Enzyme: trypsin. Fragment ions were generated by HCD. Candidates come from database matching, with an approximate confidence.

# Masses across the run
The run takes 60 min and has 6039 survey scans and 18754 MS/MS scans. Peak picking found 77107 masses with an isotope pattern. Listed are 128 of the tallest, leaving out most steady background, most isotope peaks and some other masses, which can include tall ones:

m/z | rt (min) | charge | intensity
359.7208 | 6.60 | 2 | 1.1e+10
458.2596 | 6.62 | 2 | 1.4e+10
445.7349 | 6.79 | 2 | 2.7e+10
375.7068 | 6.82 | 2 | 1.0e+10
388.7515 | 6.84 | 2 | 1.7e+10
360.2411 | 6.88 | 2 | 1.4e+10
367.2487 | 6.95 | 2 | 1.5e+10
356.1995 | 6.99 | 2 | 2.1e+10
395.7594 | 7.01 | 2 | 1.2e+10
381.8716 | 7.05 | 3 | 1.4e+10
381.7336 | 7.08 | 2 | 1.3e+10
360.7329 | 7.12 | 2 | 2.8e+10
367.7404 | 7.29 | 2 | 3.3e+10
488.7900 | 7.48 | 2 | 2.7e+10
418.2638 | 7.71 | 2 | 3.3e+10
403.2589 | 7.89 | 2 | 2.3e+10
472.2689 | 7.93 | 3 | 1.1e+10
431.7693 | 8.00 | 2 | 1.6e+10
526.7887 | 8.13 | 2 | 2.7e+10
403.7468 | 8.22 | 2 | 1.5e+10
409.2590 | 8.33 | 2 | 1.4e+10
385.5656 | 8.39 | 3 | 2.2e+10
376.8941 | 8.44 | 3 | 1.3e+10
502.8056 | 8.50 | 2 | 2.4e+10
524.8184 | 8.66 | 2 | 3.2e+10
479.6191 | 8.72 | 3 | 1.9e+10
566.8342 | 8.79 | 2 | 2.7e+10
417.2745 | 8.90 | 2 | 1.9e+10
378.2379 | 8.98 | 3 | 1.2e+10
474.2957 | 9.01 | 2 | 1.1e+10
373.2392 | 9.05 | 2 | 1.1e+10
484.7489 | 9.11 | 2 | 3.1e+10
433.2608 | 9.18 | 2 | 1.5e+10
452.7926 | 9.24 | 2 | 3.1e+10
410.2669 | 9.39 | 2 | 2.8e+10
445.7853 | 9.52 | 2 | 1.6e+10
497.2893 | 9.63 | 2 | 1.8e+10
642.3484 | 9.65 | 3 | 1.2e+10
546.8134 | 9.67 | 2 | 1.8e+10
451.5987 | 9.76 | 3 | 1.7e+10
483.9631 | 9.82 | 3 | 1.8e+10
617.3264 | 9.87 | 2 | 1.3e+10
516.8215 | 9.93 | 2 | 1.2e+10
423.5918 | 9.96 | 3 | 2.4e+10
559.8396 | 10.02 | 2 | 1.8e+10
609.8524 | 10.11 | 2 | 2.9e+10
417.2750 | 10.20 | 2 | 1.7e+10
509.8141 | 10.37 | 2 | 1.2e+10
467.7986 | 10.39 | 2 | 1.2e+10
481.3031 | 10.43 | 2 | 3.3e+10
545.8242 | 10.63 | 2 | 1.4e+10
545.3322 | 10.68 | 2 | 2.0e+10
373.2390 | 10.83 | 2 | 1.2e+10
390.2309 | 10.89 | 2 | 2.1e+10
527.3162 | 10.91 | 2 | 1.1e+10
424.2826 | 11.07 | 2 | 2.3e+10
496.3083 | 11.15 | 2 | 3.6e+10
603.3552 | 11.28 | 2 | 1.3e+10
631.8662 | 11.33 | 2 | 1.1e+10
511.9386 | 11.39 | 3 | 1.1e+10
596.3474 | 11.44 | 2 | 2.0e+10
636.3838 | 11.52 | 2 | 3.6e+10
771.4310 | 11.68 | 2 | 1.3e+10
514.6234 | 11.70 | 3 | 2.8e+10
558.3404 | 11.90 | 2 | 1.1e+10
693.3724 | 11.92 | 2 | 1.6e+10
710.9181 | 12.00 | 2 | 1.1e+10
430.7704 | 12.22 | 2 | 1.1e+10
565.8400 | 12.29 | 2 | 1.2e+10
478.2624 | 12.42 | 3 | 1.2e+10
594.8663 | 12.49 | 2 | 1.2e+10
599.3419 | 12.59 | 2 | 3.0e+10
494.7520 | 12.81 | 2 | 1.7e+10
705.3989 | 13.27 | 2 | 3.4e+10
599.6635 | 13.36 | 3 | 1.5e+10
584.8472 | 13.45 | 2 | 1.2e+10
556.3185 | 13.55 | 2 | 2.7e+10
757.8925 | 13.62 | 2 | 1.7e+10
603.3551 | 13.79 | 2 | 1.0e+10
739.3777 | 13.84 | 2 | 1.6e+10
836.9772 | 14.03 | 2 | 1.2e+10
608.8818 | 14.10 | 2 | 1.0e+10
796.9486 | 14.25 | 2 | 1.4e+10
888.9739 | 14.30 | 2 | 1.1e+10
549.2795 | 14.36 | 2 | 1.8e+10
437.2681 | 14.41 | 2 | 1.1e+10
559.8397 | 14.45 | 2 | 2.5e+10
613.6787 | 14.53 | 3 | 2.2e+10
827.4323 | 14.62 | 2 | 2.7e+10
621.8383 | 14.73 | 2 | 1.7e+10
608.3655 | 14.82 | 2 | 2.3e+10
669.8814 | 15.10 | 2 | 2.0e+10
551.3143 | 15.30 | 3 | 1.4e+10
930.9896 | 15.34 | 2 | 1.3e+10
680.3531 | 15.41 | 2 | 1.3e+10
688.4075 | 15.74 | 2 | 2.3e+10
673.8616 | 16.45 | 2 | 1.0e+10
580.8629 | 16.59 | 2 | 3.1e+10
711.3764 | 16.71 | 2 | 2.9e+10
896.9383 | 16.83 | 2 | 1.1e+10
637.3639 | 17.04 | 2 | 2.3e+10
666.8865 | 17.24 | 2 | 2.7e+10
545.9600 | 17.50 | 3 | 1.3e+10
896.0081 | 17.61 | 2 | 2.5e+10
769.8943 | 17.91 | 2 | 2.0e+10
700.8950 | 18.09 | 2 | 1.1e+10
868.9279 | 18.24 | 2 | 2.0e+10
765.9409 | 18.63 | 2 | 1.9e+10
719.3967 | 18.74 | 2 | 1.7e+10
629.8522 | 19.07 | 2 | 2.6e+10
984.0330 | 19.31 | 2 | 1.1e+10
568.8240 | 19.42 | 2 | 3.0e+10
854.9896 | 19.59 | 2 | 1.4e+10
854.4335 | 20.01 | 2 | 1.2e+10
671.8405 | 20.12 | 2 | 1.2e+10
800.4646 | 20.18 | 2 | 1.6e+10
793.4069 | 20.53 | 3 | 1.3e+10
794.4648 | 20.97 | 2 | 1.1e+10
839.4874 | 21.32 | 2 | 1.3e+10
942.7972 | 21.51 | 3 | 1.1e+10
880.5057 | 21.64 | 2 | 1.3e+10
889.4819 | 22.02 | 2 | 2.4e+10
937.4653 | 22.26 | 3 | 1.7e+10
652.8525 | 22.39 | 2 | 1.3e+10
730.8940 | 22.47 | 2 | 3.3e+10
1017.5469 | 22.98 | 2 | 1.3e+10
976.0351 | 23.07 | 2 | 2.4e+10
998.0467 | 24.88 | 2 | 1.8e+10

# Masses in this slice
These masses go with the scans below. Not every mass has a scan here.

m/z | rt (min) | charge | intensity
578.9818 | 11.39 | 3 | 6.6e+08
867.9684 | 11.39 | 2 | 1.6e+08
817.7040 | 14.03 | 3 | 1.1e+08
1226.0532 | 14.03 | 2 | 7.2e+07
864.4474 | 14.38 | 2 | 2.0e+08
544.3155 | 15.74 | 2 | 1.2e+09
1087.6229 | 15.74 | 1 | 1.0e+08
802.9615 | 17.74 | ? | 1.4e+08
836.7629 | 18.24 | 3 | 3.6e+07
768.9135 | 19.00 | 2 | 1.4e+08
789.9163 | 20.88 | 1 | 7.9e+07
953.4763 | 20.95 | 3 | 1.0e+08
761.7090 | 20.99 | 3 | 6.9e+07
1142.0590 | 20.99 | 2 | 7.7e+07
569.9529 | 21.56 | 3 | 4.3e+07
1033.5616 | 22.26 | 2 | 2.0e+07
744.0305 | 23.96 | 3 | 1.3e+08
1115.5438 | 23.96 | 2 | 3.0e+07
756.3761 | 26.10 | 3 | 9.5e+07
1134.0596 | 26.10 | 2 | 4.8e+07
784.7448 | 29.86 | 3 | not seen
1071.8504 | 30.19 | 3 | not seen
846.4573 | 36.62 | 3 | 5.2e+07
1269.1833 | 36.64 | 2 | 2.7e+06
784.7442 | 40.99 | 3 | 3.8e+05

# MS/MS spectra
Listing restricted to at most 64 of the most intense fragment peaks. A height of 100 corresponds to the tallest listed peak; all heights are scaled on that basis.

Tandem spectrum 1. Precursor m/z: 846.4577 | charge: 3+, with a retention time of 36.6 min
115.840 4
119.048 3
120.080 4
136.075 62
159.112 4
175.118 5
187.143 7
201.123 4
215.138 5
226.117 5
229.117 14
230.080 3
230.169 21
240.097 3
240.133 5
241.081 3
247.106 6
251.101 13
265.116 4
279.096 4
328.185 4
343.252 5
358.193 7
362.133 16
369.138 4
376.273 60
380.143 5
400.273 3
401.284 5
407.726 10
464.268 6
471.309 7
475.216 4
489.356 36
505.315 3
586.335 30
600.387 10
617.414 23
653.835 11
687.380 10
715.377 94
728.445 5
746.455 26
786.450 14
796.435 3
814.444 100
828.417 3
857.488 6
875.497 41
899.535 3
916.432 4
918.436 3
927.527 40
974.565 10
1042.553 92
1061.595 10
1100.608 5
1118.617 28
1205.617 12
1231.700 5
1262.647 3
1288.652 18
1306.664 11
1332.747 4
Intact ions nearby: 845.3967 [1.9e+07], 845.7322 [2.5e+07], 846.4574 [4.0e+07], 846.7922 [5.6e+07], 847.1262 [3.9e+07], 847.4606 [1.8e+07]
Best hit: [+229.1629]-LGADEVIDYTLGSVEEQLK[+229.1629] [very strong, 99%]
Assignments:
115.840 4 unassigned
119.048 3 unassigned
120.080 4 unassigned
136.075 62 immonium Y
159.112 4 unassigned
175.118 5 unassigned
187.143 7 int TL-CO
201.123 4 int EV-CO
215.138 5 int TL
226.117 5 unassigned
229.117 14 int EV
230.080 3 unassigned
230.169 21 intact tag
240.097 3 unassigned
240.133 5 unassigned
241.081 3 unassigned
247.106 6 int YT-H2O
251.101 13 int DY-CO
265.116 4 int YT
279.096 4 int DY
328.185 4 int VID
343.252 5 b1
358.193 7 unassigned
362.133 16 int DYT-H2O
369.138 4 unassigned
376.273 60 y1
380.143 5 int DYT
400.273 3 b2
401.284 5 unassigned
407.726 10 unassigned
464.268 6 unassigned
471.309 7 b3
475.216 4 unassigned
489.356 36 y2
505.315 3 unassigned
586.335 30 b4
600.387 10 y3-NH3
617.414 23 y3
653.835 11 unassigned
687.380 10 a5
715.377 94 b5
728.445 5 y4-H2O
746.455 26 y4
786.450 14 a6
796.435 3 b6-H2O
814.444 100 b6
828.417 3 unassigned
857.488 6 y5-H2O
875.497 41 y5
899.535 3 a7
916.432 4 unassigned
918.436 3 unassigned
927.527 40 b7
974.565 10 y6
1042.553 92 b8
1061.595 10 y7
1100.608 5 y8-H2O
1118.617 28 y8
1205.617 12 b9
1231.700 5 y9
1262.647 3 unassigned
1288.652 18 b10-H2O
1306.664 11 b10
1332.747 4 y10

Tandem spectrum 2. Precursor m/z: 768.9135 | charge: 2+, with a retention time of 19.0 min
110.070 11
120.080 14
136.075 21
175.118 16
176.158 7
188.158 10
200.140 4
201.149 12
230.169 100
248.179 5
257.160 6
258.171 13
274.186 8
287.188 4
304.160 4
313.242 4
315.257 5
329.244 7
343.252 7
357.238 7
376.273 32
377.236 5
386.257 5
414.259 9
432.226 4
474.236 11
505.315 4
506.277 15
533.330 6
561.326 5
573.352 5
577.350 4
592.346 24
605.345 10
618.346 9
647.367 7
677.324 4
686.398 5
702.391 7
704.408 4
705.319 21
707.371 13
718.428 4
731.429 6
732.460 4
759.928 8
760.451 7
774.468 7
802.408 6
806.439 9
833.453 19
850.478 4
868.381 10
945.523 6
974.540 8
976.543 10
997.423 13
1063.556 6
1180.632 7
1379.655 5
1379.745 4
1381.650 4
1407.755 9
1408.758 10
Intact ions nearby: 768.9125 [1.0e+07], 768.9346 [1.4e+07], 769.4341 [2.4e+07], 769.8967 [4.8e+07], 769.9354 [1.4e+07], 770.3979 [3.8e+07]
Best hit: no peptide assigned

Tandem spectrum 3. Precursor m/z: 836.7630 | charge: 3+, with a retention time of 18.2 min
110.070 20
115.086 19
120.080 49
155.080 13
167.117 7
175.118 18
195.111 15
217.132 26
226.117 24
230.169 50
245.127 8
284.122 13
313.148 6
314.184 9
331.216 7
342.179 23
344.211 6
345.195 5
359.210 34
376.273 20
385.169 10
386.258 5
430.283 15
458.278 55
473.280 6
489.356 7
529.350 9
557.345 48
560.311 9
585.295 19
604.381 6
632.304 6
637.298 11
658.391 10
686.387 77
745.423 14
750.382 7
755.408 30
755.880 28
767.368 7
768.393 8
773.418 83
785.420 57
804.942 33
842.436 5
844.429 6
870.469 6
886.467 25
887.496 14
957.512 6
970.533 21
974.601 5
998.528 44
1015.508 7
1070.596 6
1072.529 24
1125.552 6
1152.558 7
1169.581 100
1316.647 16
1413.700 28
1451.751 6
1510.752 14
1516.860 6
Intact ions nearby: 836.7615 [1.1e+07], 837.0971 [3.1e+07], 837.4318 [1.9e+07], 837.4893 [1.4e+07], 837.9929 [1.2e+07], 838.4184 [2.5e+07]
Best hit: [+229.1629]-EVVESPQPPFPGETPQSGLQR [very strong, 99%]
Assignments:
110.070 20 unassigned
115.086 19 unassigned
120.080 49 immonium F
155.080 13 int PG
167.117 7 int PP-CO
175.118 18 y1
195.111 15 int PP
217.132 26 int PF-CO
226.117 24 int PQ
230.169 50 intact tag
245.127 8 int PF
284.122 13 int PGE
313.148 6 int SPQ
314.184 9 unassigned
331.216 7 a1
342.179 23 int PPF
344.211 6 unassigned
345.195 5 unassigned
359.210 34 b1
376.273 20 unassigned
385.169 10 int PGET
386.258 5 unassigned
430.283 15 a2
458.278 55 b2
473.280 6 y4
489.356 7 unassigned
529.350 9 a3
557.345 48 b3
560.311 9 y5
585.295 19 y11++
604.381 6 unassigned
632.304 6 unassigned
637.298 11 unassigned
658.391 10 a4
686.387 77 b4
745.423 14 a5
750.382 7 unassigned
755.408 30 b5-H2O
755.880 28 y14++
767.368 7 unassigned
768.393 8 y7-NH3
773.418 83 b5
785.420 57 y7
804.942 33 unassigned
842.436 5 unassigned
844.429 6 unassigned
870.469 6 b6
886.467 25 y8
887.496 14 unassigned
957.512 6 unassigned
970.533 21 a7
974.601 5 unassigned
998.528 44 b7
1015.508 7 y9
1070.596 6 unassigned
1072.529 24 y10
1125.552 6 unassigned
1152.558 7 y11-NH3
1169.581 100 y11
1316.647 16 y12
1413.700 28 y13
1451.751 6 unassigned
1510.752 14 y14
1516.860 6 unassigned
Likely interfering peptide: [+229.1629]-NAGVEGSLIVEK[+229.1629], charge 2, m/z 837.49; its peaks: y1 376.273, y3 604.381, b7 844.429, b8 957.512, y7 974.601, b9 1070.596

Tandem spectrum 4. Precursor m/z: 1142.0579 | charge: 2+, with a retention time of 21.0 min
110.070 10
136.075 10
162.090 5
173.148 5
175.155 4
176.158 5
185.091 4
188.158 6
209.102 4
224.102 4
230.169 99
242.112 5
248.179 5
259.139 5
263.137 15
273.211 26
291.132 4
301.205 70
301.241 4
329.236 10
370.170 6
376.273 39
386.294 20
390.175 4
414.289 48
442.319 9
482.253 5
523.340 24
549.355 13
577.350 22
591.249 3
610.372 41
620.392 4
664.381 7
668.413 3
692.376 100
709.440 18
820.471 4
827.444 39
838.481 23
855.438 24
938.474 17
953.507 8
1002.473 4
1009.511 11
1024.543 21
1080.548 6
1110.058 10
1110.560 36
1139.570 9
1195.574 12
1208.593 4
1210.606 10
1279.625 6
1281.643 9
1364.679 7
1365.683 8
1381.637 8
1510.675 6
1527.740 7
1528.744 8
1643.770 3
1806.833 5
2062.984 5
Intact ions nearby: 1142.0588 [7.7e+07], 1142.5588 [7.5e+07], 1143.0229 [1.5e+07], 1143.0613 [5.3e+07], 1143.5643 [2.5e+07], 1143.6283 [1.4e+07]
Best hit: [+229.1629]-AIYDYM[+15.9949]AADADEVSFK[+229.1629] [very strong, 99%]
Assignments:
110.070 10 unassigned
136.075 10 immonium Y
162.090 5 unassigned
173.148 5 unassigned
175.155 4 unassigned
176.158 5 unassigned
185.091 4 unassigned
188.158 6 unassigned
209.102 4 unassigned
224.102 4 unassigned
230.169 99 intact tag
242.112 5 unassigned
248.179 5 unassigned
259.139 5 unassigned
263.137 15 unassigned
273.211 26 a1
291.132 4 unassigned
301.205 70 b1
301.241 4 unassigned
329.236 10 unassigned
370.170 6 unassigned
376.273 39 y1
386.294 20 a2
390.175 4 unassigned
414.289 48 b2
442.319 9 unassigned
482.253 5 unassigned
523.340 24 y2
549.355 13 a3
577.350 22 b3
591.249 3 unassigned
610.372 41 y3
620.392 4 unassigned
664.381 7 a4
668.413 3 unassigned
692.376 100 b4
709.440 18 y4
820.471 4 y5-H2O
827.444 39 a5
838.481 23 y5
855.438 24 b5
938.474 17 b6-CH4SO
953.507 8 y6
1002.473 4 b6
1009.511 11 b7-CH4SO
1024.543 21 y7
1080.548 6 b8-CH4SO
1110.058 10 parent-CH4SO++
1110.560 36 unassigned
1139.570 9 y8
1195.574 12 b9-CH4SO
1208.593 4 unassigned
1210.606 10 y9
1279.625 6 unassigned
1281.643 9 y10
1364.679 7 y11-CH4SO
1365.683 8 y11-CH4SO iso1
1381.637 8 b11-CH4SO
1510.675 6 b12-CH4SO
1527.740 7 y12-CH4SO
1528.744 8 y12-CH4SO iso1
1643.770 3 unassigned
1806.833 5 unassigned
2062.984 5 unassigned

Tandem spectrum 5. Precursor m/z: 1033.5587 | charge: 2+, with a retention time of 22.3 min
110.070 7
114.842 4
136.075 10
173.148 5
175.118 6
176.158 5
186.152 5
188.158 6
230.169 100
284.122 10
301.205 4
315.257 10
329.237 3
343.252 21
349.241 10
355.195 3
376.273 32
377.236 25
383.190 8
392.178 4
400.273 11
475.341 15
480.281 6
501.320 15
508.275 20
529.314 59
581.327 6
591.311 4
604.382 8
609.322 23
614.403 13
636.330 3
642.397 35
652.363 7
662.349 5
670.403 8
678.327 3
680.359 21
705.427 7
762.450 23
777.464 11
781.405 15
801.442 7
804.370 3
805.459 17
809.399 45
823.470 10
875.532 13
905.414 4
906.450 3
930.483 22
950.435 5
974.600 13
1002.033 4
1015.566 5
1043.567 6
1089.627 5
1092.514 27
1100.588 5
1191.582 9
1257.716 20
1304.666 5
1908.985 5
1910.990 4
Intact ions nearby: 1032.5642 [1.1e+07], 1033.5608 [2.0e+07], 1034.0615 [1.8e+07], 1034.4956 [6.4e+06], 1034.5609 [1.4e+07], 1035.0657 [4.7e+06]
Best hit: [+229.1629]-FMTAEPADVIGTEVK[+229.1629] [very strong, 99%]
Assignments:
110.070 7 unassigned
114.842 4 unassigned
136.075 10 unassigned
173.148 5 unassigned
175.118 6 unassigned
176.158 5 unassigned
186.152 5 unassigned
188.158 6 unassigned
230.169 100 intact tag
284.122 10 int PAD
301.205 4 unassigned
315.257 10 unassigned
329.237 3 unassigned
343.252 21 unassigned
349.241 10 a1
355.195 3 unassigned
376.273 32 y1
377.236 25 b1
383.190 8 int PADV
392.178 4 unassigned
400.273 11 unassigned
475.341 15 y2
480.281 6 a2
501.320 15 unassigned
508.275 20 b2
529.314 59 unassigned
581.327 6 a3
591.311 4 b3-H2O
604.382 8 y3
609.322 23 b3
614.403 13 unassigned
636.330 3 unassigned
642.397 35 unassigned
652.363 7 a4
662.349 5 b4-H2O
670.403 8 unassigned
678.327 3 unassigned
680.359 21 b4
705.427 7 y4
762.450 23 y5
777.464 11 unassigned
781.405 15 a5
801.442 7 unassigned
804.370 3 unassigned
805.459 17 unassigned
809.399 45 b5
823.470 10 unassigned
875.532 13 y6
905.414 4 unassigned
906.450 3 b6
930.483 22 unassigned
950.435 5 unassigned
974.600 13 y7
1002.033 4 unassigned
1015.566 5 unassigned
1043.567 6 unassigned
1089.627 5 y8
1092.514 27 b8
1100.588 5 unassigned
1191.582 9 b9
1257.716 20 y10
1304.666 5 b10
1908.985 5 unassigned
1910.990 4 unassigned

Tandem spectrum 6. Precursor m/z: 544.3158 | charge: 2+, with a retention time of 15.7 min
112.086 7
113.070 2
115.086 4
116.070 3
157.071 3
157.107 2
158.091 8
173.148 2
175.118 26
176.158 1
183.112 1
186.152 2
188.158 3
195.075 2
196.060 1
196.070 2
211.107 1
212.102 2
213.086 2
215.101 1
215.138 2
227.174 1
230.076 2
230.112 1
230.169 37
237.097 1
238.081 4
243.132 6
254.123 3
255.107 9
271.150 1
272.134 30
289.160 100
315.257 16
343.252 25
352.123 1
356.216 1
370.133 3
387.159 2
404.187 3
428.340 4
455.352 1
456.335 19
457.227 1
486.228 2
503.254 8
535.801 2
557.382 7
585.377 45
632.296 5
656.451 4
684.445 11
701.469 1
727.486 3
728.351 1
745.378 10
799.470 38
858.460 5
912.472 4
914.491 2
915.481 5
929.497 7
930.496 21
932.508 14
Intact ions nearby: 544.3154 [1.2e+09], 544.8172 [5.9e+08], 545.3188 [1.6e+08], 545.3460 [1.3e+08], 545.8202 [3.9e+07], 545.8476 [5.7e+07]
Best hit: [+229.1629]-LLEVDNR [very strong, 99%]
Assignments:
112.086 7 immonium R-NH3
113.070 2 unassigned
115.086 4 unassigned
116.070 3 unassigned
157.071 3 unassigned
157.107 2 y1-H2O
158.091 8 y1-NH3
173.148 2 unassigned
175.118 26 y1
176.158 1 unassigned
183.112 1 unassigned
186.152 2 unassigned
188.158 3 unassigned
195.075 2 unassigned
196.060 1 unassigned
196.070 2 unassigned
211.107 1 unassigned
212.102 2 unassigned
213.086 2 unassigned
215.101 1 int VD
215.138 2 int LE-CO
227.174 1 unassigned
230.076 2 int DN
230.112 1 unassigned
230.169 37 intact tag
237.097 1 unassigned
238.081 4 unassigned
243.132 6 int LE
254.123 3 unassigned
255.107 9 unassigned
271.150 1 y2-H2O
272.134 30 y2-NH3
289.160 100 y2
315.257 16 a1
343.252 25 b1
352.123 1 unassigned
356.216 1 unassigned
370.133 3 unassigned
387.159 2 y3-NH3
404.187 3 y3
428.340 4 a2
455.352 1 unassigned
456.335 19 b2
457.227 1 int LEVD
486.228 2 y4-NH3
503.254 8 y4
535.801 2 parent-NH3++
557.382 7 a3
585.377 45 b3
632.296 5 y5
656.451 4 a4
684.445 11 b4
701.469 1 unassigned
727.486 3 unassigned
728.351 1 y6-NH3
745.378 10 y6
799.470 38 b5
858.460 5 unassigned
912.472 4 unassigned
914.491 2 unassigned
915.481 5 unassigned
929.497 7 unassigned
930.496 21 unassigned
932.508 14 unassigned

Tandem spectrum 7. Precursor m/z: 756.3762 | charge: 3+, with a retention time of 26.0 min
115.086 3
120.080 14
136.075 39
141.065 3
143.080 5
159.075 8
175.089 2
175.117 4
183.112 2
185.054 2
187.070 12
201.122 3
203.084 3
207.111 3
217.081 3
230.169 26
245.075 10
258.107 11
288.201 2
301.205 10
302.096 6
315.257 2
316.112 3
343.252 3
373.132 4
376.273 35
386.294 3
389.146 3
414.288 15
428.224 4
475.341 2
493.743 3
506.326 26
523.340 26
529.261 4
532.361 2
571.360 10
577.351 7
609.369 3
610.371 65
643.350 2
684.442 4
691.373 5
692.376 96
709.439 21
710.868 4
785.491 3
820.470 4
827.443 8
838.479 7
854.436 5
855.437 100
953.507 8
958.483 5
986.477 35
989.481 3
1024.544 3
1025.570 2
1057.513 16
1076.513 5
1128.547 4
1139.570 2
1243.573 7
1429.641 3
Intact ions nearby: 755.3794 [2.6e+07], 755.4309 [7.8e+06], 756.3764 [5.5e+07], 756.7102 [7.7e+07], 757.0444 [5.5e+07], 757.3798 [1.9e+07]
Relative to scan 4, the neutral mass is about 15.99 Da lighter. Recurring here: that scan's y1, y2, y3, y4, y5, y6, y7 and y8. Shifted by that mass: that scan's b6 to 986.477.
Best hit: [+229.1629]-AIYDYMAADADEVSFK[+229.1629] [very strong, 99%]
Assignments:
115.086 3 int AA-CO
120.080 14 immonium F
136.075 39 immonium Y
141.065 3 unassigned
143.080 5 int AA
159.075 8 int AD-CO
175.089 2 int MA-CO
175.117 4 unassigned
183.112 2 unassigned
185.054 2 unassigned
187.070 12 int AD
201.122 3 unassigned
203.084 3 int MA
207.111 3 unassigned
217.081 3 int DE-CO
230.169 26 intact tag
245.075 10 int DE
258.107 11 int AAD
288.201 2 unassigned
301.205 10 b1
302.096 6 int DAD
315.257 2 unassigned
316.112 3 int ADE
343.252 3 unassigned
373.132 4 int ADAD
376.273 35 y1
386.294 3 a2
389.146 3 int MAAD
414.288 15 b2
428.224 4 unassigned
475.341 2 unassigned
493.743 3 unassigned
506.326 26 unassigned
523.340 26 y2
529.261 4 unassigned
532.361 2 unassigned
571.360 10 unassigned
577.351 7 b3
609.369 3 unassigned
610.371 65 y3
643.350 2 unassigned
684.442 4 unassigned
691.373 5 unassigned
692.376 96 b4
709.439 21 y4
710.868 4 unassigned
785.491 3 unassigned
820.470 4 y5-H2O
827.443 8 a5
838.479 7 y5
854.436 5 unassigned
855.437 100 b5
953.507 8 y6
958.483 5 a6
986.477 35 b6
989.481 3 unassigned
1024.544 3 y7
1025.570 2 unassigned
1057.513 16 b7
1076.513 5 unassigned
1128.547 4 b8
1139.570 2 y8
1243.573 7 b9
1429.641 3 b11

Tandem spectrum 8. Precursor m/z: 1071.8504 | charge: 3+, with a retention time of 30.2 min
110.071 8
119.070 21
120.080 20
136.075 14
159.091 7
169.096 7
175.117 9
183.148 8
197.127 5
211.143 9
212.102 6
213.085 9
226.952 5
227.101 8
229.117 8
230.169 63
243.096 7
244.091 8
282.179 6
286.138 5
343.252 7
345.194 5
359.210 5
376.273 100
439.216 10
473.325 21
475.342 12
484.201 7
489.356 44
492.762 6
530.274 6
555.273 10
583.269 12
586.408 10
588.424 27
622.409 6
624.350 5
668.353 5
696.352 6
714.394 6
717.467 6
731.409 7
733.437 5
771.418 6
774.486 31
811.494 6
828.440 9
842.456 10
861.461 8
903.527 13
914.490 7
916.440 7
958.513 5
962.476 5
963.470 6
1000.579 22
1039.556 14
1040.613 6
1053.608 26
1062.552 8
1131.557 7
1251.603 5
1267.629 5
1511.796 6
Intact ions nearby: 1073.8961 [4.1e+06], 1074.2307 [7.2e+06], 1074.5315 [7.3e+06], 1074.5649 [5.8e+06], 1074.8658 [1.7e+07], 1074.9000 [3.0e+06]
Best hit: [+229.1629]-LPTYC[+57.0215]NTDYDMVPLAVPAVALDSSTDR [weak, 55%] / anything else [weak, 45%]
Assignments:
110.071 8 unassigned
119.070 21 unassigned
120.080 20 unassigned
136.075 14 immonium Y
159.091 7 unassigned
169.096 7 unassigned
175.117 9 y1
183.148 8 unassigned
197.127 5 unassigned
211.143 9 unassigned
212.102 6 unassigned
213.085 9 unassigned
226.952 5 unassigned
227.101 8 unassigned
229.117 8 unassigned
230.169 63 intact tag
243.096 7 unassigned
244.091 8 unassigned
282.179 6 unassigned
286.138 5 unassigned
343.252 7 b1
345.194 5 unassigned
359.210 5 unassigned
376.273 100 unassigned
439.216 10 unassigned
473.325 21 unassigned
475.342 12 unassigned
484.201 7 unassigned
489.356 44 unassigned
492.762 6 unassigned
530.274 6 unassigned
555.273 10 unassigned
583.269 12 unassigned
586.408 10 unassigned
588.424 27 unassigned
622.409 6 unassigned
624.350 5 unassigned
668.353 5 unassigned
696.352 6 unassigned
714.394 6 unassigned
717.467 6 unassigned
731.409 7 unassigned
733.437 5 unassigned
771.418 6 unassigned
774.486 31 unassigned
811.494 6 unassigned
828.440 9 unassigned
842.456 10 unassigned
861.461 8 unassigned
903.527 13 unassigned
914.490 7 unassigned
916.440 7 unassigned
958.513 5 unassigned
962.476 5 unassigned
963.470 6 y9
1000.579 22 unassigned
1039.556 14 unassigned
1040.613 6 unassigned
1053.608 26 unassigned
1062.552 8 unassigned
1131.557 7 y11
1251.603 5 unassigned
1267.629 5 unassigned
1511.796 6 y15

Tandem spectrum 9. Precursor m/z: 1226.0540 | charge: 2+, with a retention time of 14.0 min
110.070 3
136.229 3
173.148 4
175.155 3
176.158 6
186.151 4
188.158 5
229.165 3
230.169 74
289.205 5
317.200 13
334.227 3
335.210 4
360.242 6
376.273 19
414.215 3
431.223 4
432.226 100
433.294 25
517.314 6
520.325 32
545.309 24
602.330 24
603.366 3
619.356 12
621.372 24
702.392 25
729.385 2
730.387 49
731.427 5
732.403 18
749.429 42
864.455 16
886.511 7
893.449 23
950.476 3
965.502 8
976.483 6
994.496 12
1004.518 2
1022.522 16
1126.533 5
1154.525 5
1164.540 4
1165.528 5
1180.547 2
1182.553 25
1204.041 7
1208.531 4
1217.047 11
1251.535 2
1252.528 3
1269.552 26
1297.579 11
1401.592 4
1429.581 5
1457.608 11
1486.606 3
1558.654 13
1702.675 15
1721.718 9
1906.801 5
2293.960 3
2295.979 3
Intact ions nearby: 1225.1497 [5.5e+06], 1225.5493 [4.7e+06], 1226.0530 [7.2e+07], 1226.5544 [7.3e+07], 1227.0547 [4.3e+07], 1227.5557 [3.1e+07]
Best hit: [+229.1629]-SDIGQYTC[+57.0215]DC[+57.0215]GTDQTSGK[+229.1629] [very strong, 99%]
Assignments:
110.070 3 unassigned
136.229 3 unassigned
173.148 4 unassigned
175.155 3 unassigned
176.158 6 unassigned
186.151 4 unassigned
188.158 5 unassigned
229.165 3 unassigned
230.169 74 intact tag
289.205 5 a1
317.200 13 b1
334.227 3 unassigned
335.210 4 unassigned
360.242 6 unassigned
376.273 19 y1
414.215 3 b2-H2O
431.223 4 unassigned
432.226 100 b2
433.294 25 y2
517.314 6 a3
520.325 32 y3
545.309 24 b3
602.330 24 b4
603.366 3 y4-H2O
619.356 12 unassigned
621.372 24 y4
702.392 25 a5
729.385 2 unassigned
730.387 49 b5
731.427 5 unassigned
732.403 18 y5-NH3
749.429 42 y5
864.455 16 y6
886.511 7 unassigned
893.449 23 b6
950.476 3 unassigned
965.502 8 y7
976.483 6 b7-H2O
994.496 12 b7
1004.518 2 y8-H2O
1022.522 16 y8
1126.533 5 a8
1154.525 5 b8
1164.540 4 y9-H2O
1165.528 5 y9-NH3
1180.547 2 unassigned
1182.553 25 y9
1204.041 7 unassigned
1208.531 4 unassigned
1217.047 11 parent-H2O++
1251.535 2 b9-H2O
1252.528 3 b9-NH3
1269.552 26 b9
1297.579 11 y10
1401.592 4 a10
1429.581 5 b10
1457.608 11 y11
1486.606 3 b11
1558.654 13 y12
1702.675 15 b13
1721.718 9 y13
1906.801 5 y15
2293.960 3 unassigned
2295.979 3 unassigned

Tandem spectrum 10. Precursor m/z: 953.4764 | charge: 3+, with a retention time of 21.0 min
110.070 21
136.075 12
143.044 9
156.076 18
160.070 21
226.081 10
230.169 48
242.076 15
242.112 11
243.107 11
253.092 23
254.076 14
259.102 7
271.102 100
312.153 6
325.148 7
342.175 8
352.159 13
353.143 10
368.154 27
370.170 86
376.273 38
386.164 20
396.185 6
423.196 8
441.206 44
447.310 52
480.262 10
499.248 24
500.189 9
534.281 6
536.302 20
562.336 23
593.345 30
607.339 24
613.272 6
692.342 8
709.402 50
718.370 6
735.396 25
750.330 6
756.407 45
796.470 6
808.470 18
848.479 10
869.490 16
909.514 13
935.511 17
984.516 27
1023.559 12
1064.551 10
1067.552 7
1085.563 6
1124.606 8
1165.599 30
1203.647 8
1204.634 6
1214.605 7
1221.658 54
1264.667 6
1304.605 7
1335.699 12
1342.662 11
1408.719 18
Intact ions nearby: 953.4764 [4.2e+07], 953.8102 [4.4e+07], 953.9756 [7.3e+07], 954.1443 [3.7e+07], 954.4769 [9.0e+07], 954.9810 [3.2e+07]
Best hit: [+229.1629]-SYIYLDTEAGVLPC[+57.0215]NQIHTVQAH [very strong, 99%]
Assignments:
110.070 21 immonium H
136.075 12 immonium Y
143.044 9 unassigned
156.076 18 y1
160.070 21 unassigned
226.081 10 unassigned
230.169 48 intact tag
242.076 15 unassigned
242.112 11 unassigned
243.107 11 unassigned
253.092 23 unassigned
254.076 14 unassigned
259.102 7 unassigned
271.102 100 unassigned
312.153 6 unassigned
325.148 7 unassigned
342.175 8 unassigned
352.159 13 unassigned
353.143 10 unassigned
368.154 27 unassigned
370.170 86 unassigned
376.273 38 unassigned
386.164 20 unassigned
396.185 6 unassigned
423.196 8 unassigned
441.206 44 unassigned
447.310 52 unassigned
480.262 10 b2
499.248 24 unassigned
500.189 9 unassigned
534.281 6 unassigned
536.302 20 unassigned
562.336 23 unassigned
593.345 30 b3
607.339 24 unassigned
613.272 6 unassigned
692.342 8 y6
709.402 50 unassigned
718.370 6 unassigned
735.396 25 unassigned
750.330 6 unassigned
756.407 45 b4
796.470 6 unassigned
808.470 18 unassigned
848.479 10 unassigned
869.490 16 b5
909.514 13 unassigned
935.511 17 unassigned
984.516 27 b6
1023.559 12 unassigned
1064.551 10 unassigned
1067.552 7 b7-H2O
1085.563 6 b7
1124.606 8 unassigned
1165.599 30 unassigned
1203.647 8 unassigned
1204.634 6 unassigned
1214.605 7 b8
1221.658 54 unassigned
1264.667 6 unassigned
1304.605 7 y11
1335.699 12 unassigned
1342.662 11 b10
1408.719 18 unassigned

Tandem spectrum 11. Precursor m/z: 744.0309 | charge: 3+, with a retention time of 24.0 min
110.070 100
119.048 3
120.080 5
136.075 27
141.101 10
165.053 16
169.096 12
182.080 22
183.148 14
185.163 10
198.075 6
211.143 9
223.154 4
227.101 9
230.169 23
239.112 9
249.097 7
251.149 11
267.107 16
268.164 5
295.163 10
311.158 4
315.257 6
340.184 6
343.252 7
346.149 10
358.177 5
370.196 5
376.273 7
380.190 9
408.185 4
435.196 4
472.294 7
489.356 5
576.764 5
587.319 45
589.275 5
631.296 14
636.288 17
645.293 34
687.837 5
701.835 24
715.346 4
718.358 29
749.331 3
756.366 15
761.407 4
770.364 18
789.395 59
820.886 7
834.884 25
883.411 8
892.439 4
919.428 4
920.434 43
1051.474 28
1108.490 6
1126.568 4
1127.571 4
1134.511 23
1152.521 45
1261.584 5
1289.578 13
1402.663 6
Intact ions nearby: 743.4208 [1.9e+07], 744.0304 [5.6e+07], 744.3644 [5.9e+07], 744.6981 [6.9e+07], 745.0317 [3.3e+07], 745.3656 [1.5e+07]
Best hit: [+229.1629]-IEDMAMMTHLHEPAVLY [very strong, 99%]
Assignments:
110.070 100 immonium H
119.048 3 unassigned
120.080 5 unassigned
136.075 27 immonium Y
141.101 10 int PA-CO
165.053 16 unassigned
169.096 12 int PA
182.080 22 y1
183.148 14 unassigned
185.163 10 unassigned
198.075 6 unassigned
211.143 9 unassigned
223.154 4 int HL-CO
227.101 9 int EP
230.169 23 intact tag
239.112 9 int TH
249.097 7 int HE-H2O
251.149 11 int HL
267.107 16 int HE
268.164 5 int PAV
295.163 10 y2
311.158 4 unassigned
315.257 6 a1
340.184 6 unassigned
343.252 7 b1
346.149 10 unassigned
358.177 5 unassigned
370.196 5 unassigned
376.273 7 unassigned
380.190 9 int LHE
408.185 4 unassigned
435.196 4 int HEPA
472.294 7 b2
489.356 5 unassigned
576.764 5 unassigned
587.319 45 b3
589.275 5 unassigned
631.296 14 unassigned
636.288 17 b9-H2O++
645.293 34 b9++
687.837 5 unassigned
701.835 24 b10++
715.346 4 unassigned
718.358 29 b4
749.331 3 unassigned
756.366 15 unassigned
761.407 4 unassigned
770.364 18 b11++
789.395 59 b5
820.886 7 unassigned
834.884 25 b12++
883.411 8 b13++
892.439 4 a6
919.428 4 unassigned
920.434 43 b6
1051.474 28 b7
1108.490 6 unassigned
1126.568 4 unassigned
1127.571 4 unassigned
1134.511 23 b8-H2O
1152.521 45 b8
1261.584 5 a9
1289.578 13 b9
1402.663 6 b10

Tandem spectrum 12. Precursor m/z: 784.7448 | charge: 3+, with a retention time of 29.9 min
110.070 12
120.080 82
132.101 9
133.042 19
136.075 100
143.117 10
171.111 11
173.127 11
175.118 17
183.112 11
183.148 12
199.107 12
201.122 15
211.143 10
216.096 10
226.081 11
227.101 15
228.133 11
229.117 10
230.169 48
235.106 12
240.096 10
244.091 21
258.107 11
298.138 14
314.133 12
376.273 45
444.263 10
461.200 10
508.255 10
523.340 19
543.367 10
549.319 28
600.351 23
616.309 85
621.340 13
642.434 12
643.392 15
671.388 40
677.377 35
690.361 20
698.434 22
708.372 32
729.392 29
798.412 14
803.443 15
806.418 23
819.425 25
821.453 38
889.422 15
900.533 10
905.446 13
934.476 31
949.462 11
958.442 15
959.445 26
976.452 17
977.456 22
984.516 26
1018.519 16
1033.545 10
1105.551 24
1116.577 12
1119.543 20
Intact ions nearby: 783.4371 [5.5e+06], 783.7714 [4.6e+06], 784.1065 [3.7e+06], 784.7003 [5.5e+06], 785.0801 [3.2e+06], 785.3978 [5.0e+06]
Best hit: [+229.1629]-YGVQEQVTISGAAGTAASVSAR [strong, 90%]
Assignments:
110.070 12 unassigned
120.080 82 unassigned
132.101 9 unassigned
133.042 19 unassigned
136.075 100 immonium Y
143.117 10 unassigned
171.111 11 unassigned
173.127 11 unassigned
175.118 17 y1
183.112 11 unassigned
183.148 12 unassigned
199.107 12 unassigned
201.122 15 unassigned
211.143 10 unassigned
216.096 10 int SGA
226.081 11 unassigned
227.101 15 unassigned
228.133 11 unassigned
229.117 10 unassigned
230.169 48 intact tag
235.106 12 unassigned
240.096 10 unassigned
244.091 21 unassigned
258.107 11 unassigned
298.138 14 unassigned
314.133 12 unassigned
376.273 45 unassigned
444.263 10 unassigned
461.200 10 unassigned
508.255 10 unassigned
523.340 19 unassigned
543.367 10 unassigned
549.319 28 b3
600.351 23 unassigned
616.309 85 unassigned
621.340 13 unassigned
642.434 12 unassigned
643.392 15 unassigned
671.388 40 unassigned
677.377 35 b4
690.361 20 unassigned
698.434 22 unassigned
708.372 32 unassigned
729.392 29 unassigned
798.412 14 unassigned
803.443 15 unassigned
806.418 23 b5
819.425 25 y9
821.453 38 unassigned
889.422 15 unassigned
900.533 10 unassigned
905.446 13 unassigned
934.476 31 b6
949.462 11 unassigned
958.442 15 unassigned
959.445 26 unassigned
976.452 17 unassigned
977.456 22 unassigned
984.516 26 unassigned
1018.519 16 y12
1033.545 10 b7
1105.551 24 y13
1116.577 12 b8-H2O
1119.543 20 unassigned

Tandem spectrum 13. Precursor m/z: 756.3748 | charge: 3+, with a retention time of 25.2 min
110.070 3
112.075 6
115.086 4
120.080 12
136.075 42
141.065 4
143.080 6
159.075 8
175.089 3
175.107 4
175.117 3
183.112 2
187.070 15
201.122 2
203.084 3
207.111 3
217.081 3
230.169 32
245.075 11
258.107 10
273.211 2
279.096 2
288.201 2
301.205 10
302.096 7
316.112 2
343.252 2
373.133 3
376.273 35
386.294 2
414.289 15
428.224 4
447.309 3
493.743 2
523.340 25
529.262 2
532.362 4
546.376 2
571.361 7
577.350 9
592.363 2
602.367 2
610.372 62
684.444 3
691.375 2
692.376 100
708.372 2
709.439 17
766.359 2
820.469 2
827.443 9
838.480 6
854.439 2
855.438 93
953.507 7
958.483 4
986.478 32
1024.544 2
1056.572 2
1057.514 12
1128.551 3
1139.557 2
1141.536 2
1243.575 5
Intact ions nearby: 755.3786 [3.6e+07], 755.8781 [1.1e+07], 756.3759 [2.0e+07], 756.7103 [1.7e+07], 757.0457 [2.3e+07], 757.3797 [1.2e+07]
The same precursor as scan 7. The peaks in common include that scan's b9, y1, y2, y3, y4, y5, y6 and y7.
Best hit: [+229.1629]-AIYDYMAADADEVSFK[+229.1629] [very strong, 99%]
Assignments:
110.070 3 unassigned
112.075 6 unassigned
115.086 4 int AA-CO
120.080 12 immonium F
136.075 42 immonium Y
141.065 4 unassigned
143.080 6 int AA
159.075 8 int AD-CO
175.089 3 int MA-CO
175.107 4 unassigned
175.117 3 unassigned
183.112 2 unassigned
187.070 15 int AD
201.122 2 unassigned
203.084 3 int MA
207.111 3 unassigned
217.081 3 int DE-CO
230.169 32 intact tag
245.075 11 int DE
258.107 10 int AAD
273.211 2 a1
279.096 2 int YD
288.201 2 unassigned
301.205 10 b1
302.096 7 int DAD
316.112 2 int ADE
343.252 2 unassigned
373.133 3 int ADAD
376.273 35 y1
386.294 2 a2
414.289 15 b2
428.224 4 unassigned
447.309 3 unassigned
493.743 2 unassigned
523.340 25 y2
529.262 2 unassigned
532.362 4 unassigned
546.376 2 unassigned
571.361 7 unassigned
577.350 9 b3
592.363 2 y3-H2O
602.367 2 unassigned
610.372 62 y3
684.444 3 unassigned
691.375 2 unassigned
692.376 100 b4
708.372 2 unassigned
709.439 17 y4
766.359 2 unassigned
820.469 2 y5-H2O
827.443 9 a5
838.480 6 y5
854.439 2 unassigned
855.438 93 b5
953.507 7 y6
958.483 4 a6
986.478 32 b6
1024.544 2 y7
1056.572 2 unassigned
1057.514 12 b7
1128.551 3 b8
1139.557 2 unassigned
1141.536 2 unassigned
1243.575 5 b9

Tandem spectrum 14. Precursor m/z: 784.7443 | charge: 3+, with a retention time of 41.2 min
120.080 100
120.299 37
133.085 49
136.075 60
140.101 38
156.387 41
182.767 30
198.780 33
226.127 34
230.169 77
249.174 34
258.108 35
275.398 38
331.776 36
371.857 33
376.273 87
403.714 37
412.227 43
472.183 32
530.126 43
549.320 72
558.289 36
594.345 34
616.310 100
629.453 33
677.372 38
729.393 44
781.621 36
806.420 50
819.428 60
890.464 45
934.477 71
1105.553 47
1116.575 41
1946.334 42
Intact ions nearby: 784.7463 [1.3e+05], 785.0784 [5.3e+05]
The same precursor as scan 12, but 11 min later. Recurring here: scan 12's b3, b4, b5, b6, y9 and y13.
Best hit: [+229.1629]-YGVQEQVTISGAAGTAASVSAR [strong, 90%]
Assignments:
120.080 100 unassigned
120.299 37 unassigned
133.085 49 unassigned
136.075 60 immonium Y
140.101 38 unassigned
156.387 41 unassigned
182.767 30 unassigned
198.780 33 unassigned
226.127 34 unassigned
230.169 77 intact tag
249.174 34 unassigned
258.108 35 unassigned
275.398 38 unassigned
331.776 36 unassigned
371.857 33 unassigned
376.273 87 unassigned
403.714 37 unassigned
412.227 43 unassigned
472.183 32 unassigned
530.126 43 unassigned
549.320 72 b3
558.289 36 unassigned
594.345 34 unassigned
616.310 100 unassigned
629.453 33 unassigned
677.372 38 b4
729.393 44 unassigned
781.621 36 unassigned
806.420 50 b5
819.428 60 y9
890.464 45 y10
934.477 71 b6
1105.553 47 y13
1116.575 41 b8-H2O
1946.334 42 unassigned

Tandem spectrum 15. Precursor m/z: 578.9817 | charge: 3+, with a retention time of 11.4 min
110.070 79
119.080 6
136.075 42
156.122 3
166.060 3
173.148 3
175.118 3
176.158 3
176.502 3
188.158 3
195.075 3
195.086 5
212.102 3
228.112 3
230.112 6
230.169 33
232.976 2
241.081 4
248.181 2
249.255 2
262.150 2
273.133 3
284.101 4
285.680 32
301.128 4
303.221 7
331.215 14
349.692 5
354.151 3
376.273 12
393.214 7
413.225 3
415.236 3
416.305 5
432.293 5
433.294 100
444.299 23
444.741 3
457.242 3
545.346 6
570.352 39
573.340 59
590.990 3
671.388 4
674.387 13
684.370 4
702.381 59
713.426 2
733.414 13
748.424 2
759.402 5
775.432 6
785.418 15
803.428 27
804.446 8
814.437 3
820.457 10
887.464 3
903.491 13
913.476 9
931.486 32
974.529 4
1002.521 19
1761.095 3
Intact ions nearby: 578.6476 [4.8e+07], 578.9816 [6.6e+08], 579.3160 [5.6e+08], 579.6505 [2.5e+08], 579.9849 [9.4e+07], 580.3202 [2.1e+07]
Best hit: [+229.1629]-TLEETQAYHGK[+229.1629] [very strong, 99%]
Assignments:
110.070 79 immonium H
119.080 6 unassigned
136.075 42 immonium Y
156.122 3 unassigned
166.060 3 unassigned
173.148 3 unassigned
175.118 3 unassigned
176.158 3 unassigned
176.502 3 unassigned
188.158 3 unassigned
195.075 3 unassigned
195.086 5 int HG
212.102 3 int TQ-H2O
228.112 3 unassigned
230.112 6 int TQ
230.169 33 intact tag
232.976 2 unassigned
241.081 4 unassigned
248.181 2 unassigned
249.255 2 unassigned
262.150 2 unassigned
273.133 3 int YH-CO
284.101 4 unassigned
285.680 32 y3++
301.128 4 int YH
303.221 7 a1
331.215 14 b1
349.692 5 unassigned
354.151 3 unassigned
376.273 12 y1
393.214 7 unassigned
413.225 3 unassigned
415.236 3 unassigned
416.305 5 a2
432.293 5 unassigned
433.294 100 y2
444.299 23 b2
444.741 3 unassigned
457.242 3 unassigned
545.346 6 a3
570.352 39 y3
573.340 59 b3
590.990 3 unassigned
671.388 4 unassigned
674.387 13 a4
684.370 4 b4-H2O
702.381 59 b4
713.426 2 unassigned
733.414 13 y4
748.424 2 unassigned
759.402 5 unassigned
775.432 6 a5
785.418 15 b5-H2O
803.428 27 b5
804.446 8 y5
814.437 3 unassigned
820.457 10 unassigned
887.464 3 unassigned
903.491 13 a6
913.476 9 b6-H2O
931.486 32 b6
974.529 4 a7
1002.521 19 b7
1761.095 3 unassigned

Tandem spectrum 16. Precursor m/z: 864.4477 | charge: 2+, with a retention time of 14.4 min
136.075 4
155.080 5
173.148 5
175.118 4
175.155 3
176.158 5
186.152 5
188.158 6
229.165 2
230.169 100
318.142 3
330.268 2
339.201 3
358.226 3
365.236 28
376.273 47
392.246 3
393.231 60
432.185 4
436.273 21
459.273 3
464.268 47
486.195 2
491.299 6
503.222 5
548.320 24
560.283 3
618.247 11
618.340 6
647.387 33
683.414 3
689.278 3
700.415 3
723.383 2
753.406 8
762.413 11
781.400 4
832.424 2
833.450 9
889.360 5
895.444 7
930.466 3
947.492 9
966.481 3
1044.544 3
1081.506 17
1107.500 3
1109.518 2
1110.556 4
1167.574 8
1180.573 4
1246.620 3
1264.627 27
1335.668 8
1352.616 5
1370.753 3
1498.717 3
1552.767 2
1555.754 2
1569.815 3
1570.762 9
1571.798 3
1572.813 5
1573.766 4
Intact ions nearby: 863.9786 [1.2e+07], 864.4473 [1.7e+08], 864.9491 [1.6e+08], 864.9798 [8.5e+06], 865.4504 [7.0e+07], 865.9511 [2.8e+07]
Best hit: [+229.1629]-YAPGYNADVGDK[+229.1629] [very strong, 99%]
Assignments:
136.075 4 immonium Y
155.080 5 int PG
173.148 5 unassigned
175.118 4 unassigned
175.155 3 unassigned
176.158 5 unassigned
186.152 5 unassigned
188.158 6 unassigned
229.165 2 unassigned
230.169 100 intact tag
318.142 3 int PGY
330.268 2 unassigned
339.201 3 unassigned
358.226 3 unassigned
365.236 28 a1
376.273 47 y1
392.246 3 unassigned
393.231 60 b1
432.185 4 int PGYN
436.273 21 a2
459.273 3 unassigned
464.268 47 b2
486.195 2 unassigned
491.299 6 y2
503.222 5 int PGYNA
548.320 24 y3
560.283 3 unassigned
618.247 11 int PGYNAD
618.340 6 b4
647.387 33 y4
683.414 3 unassigned
689.278 3 unassigned
700.415 3 unassigned
723.383 2 unassigned
753.406 8 a5
762.413 11 y5
781.400 4 b5
832.424 2 unassigned
833.450 9 y6
889.360 5 unassigned
895.444 7 b6
930.466 3 y7-NH3
947.492 9 y7
966.481 3 b7
1044.544 3 unassigned
1081.506 17 b8
1107.500 3 unassigned
1109.518 2 unassigned
1110.556 4 y8
1167.574 8 y9
1180.573 4 b9
1246.620 3 y10-H2O
1264.627 27 y10
1335.668 8 y11
1352.616 5 b11
1370.753 3 unassigned
1498.717 3 unassigned
1552.767 2 unassigned
1555.754 2 unassigned
1569.815 3 unassigned
1570.762 9 unassigned
1571.798 3 unassigned
1572.813 5 unassigned
1573.766 4 unassigned

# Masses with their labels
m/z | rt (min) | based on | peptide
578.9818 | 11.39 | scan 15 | [+229.1629]-TLEETQAYHGK[+229.1629]
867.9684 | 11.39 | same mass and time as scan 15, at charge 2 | [+229.1629]-TLEETQAYHGK[+229.1629]
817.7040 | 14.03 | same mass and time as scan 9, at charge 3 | [+229.1629]-SDIGQYTC[+57.0215]DC[+57.0215]GTDQTSGK[+229.1629]
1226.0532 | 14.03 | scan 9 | [+229.1629]-SDIGQYTC[+57.0215]DC[+57.0215]GTDQTSGK[+229.1629]
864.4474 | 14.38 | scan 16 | [+229.1629]-YAPGYNADVGDK[+229.1629]
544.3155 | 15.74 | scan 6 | [+229.1629]-LLEVDNR
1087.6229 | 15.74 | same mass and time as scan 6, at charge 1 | [+229.1629]-LLEVDNR
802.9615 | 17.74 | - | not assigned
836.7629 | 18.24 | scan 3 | [+229.1629]-EVVESPQPPFPGETPQSGLQR
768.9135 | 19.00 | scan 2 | not assigned
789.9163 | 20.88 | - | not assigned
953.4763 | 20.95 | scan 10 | [+229.1629]-SYIYLDTEAGVLPC[+57.0215]NQIHTVQAH
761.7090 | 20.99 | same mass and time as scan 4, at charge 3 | [+229.1629]-AIYDYM[+15.9949]AADADEVSFK[+229.1629]
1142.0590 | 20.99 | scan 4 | [+229.1629]-AIYDYM[+15.9949]AADADEVSFK[+229.1629]
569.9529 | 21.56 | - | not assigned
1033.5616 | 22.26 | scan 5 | [+229.1629]-FMTAEPADVIGTEVK[+229.1629]
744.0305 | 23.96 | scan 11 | [+229.1629]-IEDMAMMTHLHEPAVLY
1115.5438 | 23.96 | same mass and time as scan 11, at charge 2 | [+229.1629]-IEDMAMMTHLHEPAVLY
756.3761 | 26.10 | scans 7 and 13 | [+229.1629]-AIYDYMAADADEVSFK[+229.1629]
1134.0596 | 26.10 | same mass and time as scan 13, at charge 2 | [+229.1629]-AIYDYMAADADEVSFK[+229.1629]
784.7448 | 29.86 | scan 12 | [+229.1629]-YGVQEQVTISGAAGTAASVSAR
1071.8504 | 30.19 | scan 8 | [+229.1629]-LPTYC[+57.0215]NTDYDMVPLAVPAVALDSSTDR (uncertain)
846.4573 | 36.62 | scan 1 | [+229.1629]-LGADEVIDYTLGSVEEQLK[+229.1629]
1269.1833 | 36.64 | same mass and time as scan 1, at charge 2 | [+229.1629]-LGADEVIDYTLGSVEEQLK[+229.1629]
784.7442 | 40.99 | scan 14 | [+229.1629]-YGVQEQVTISGAAGTAASVSAR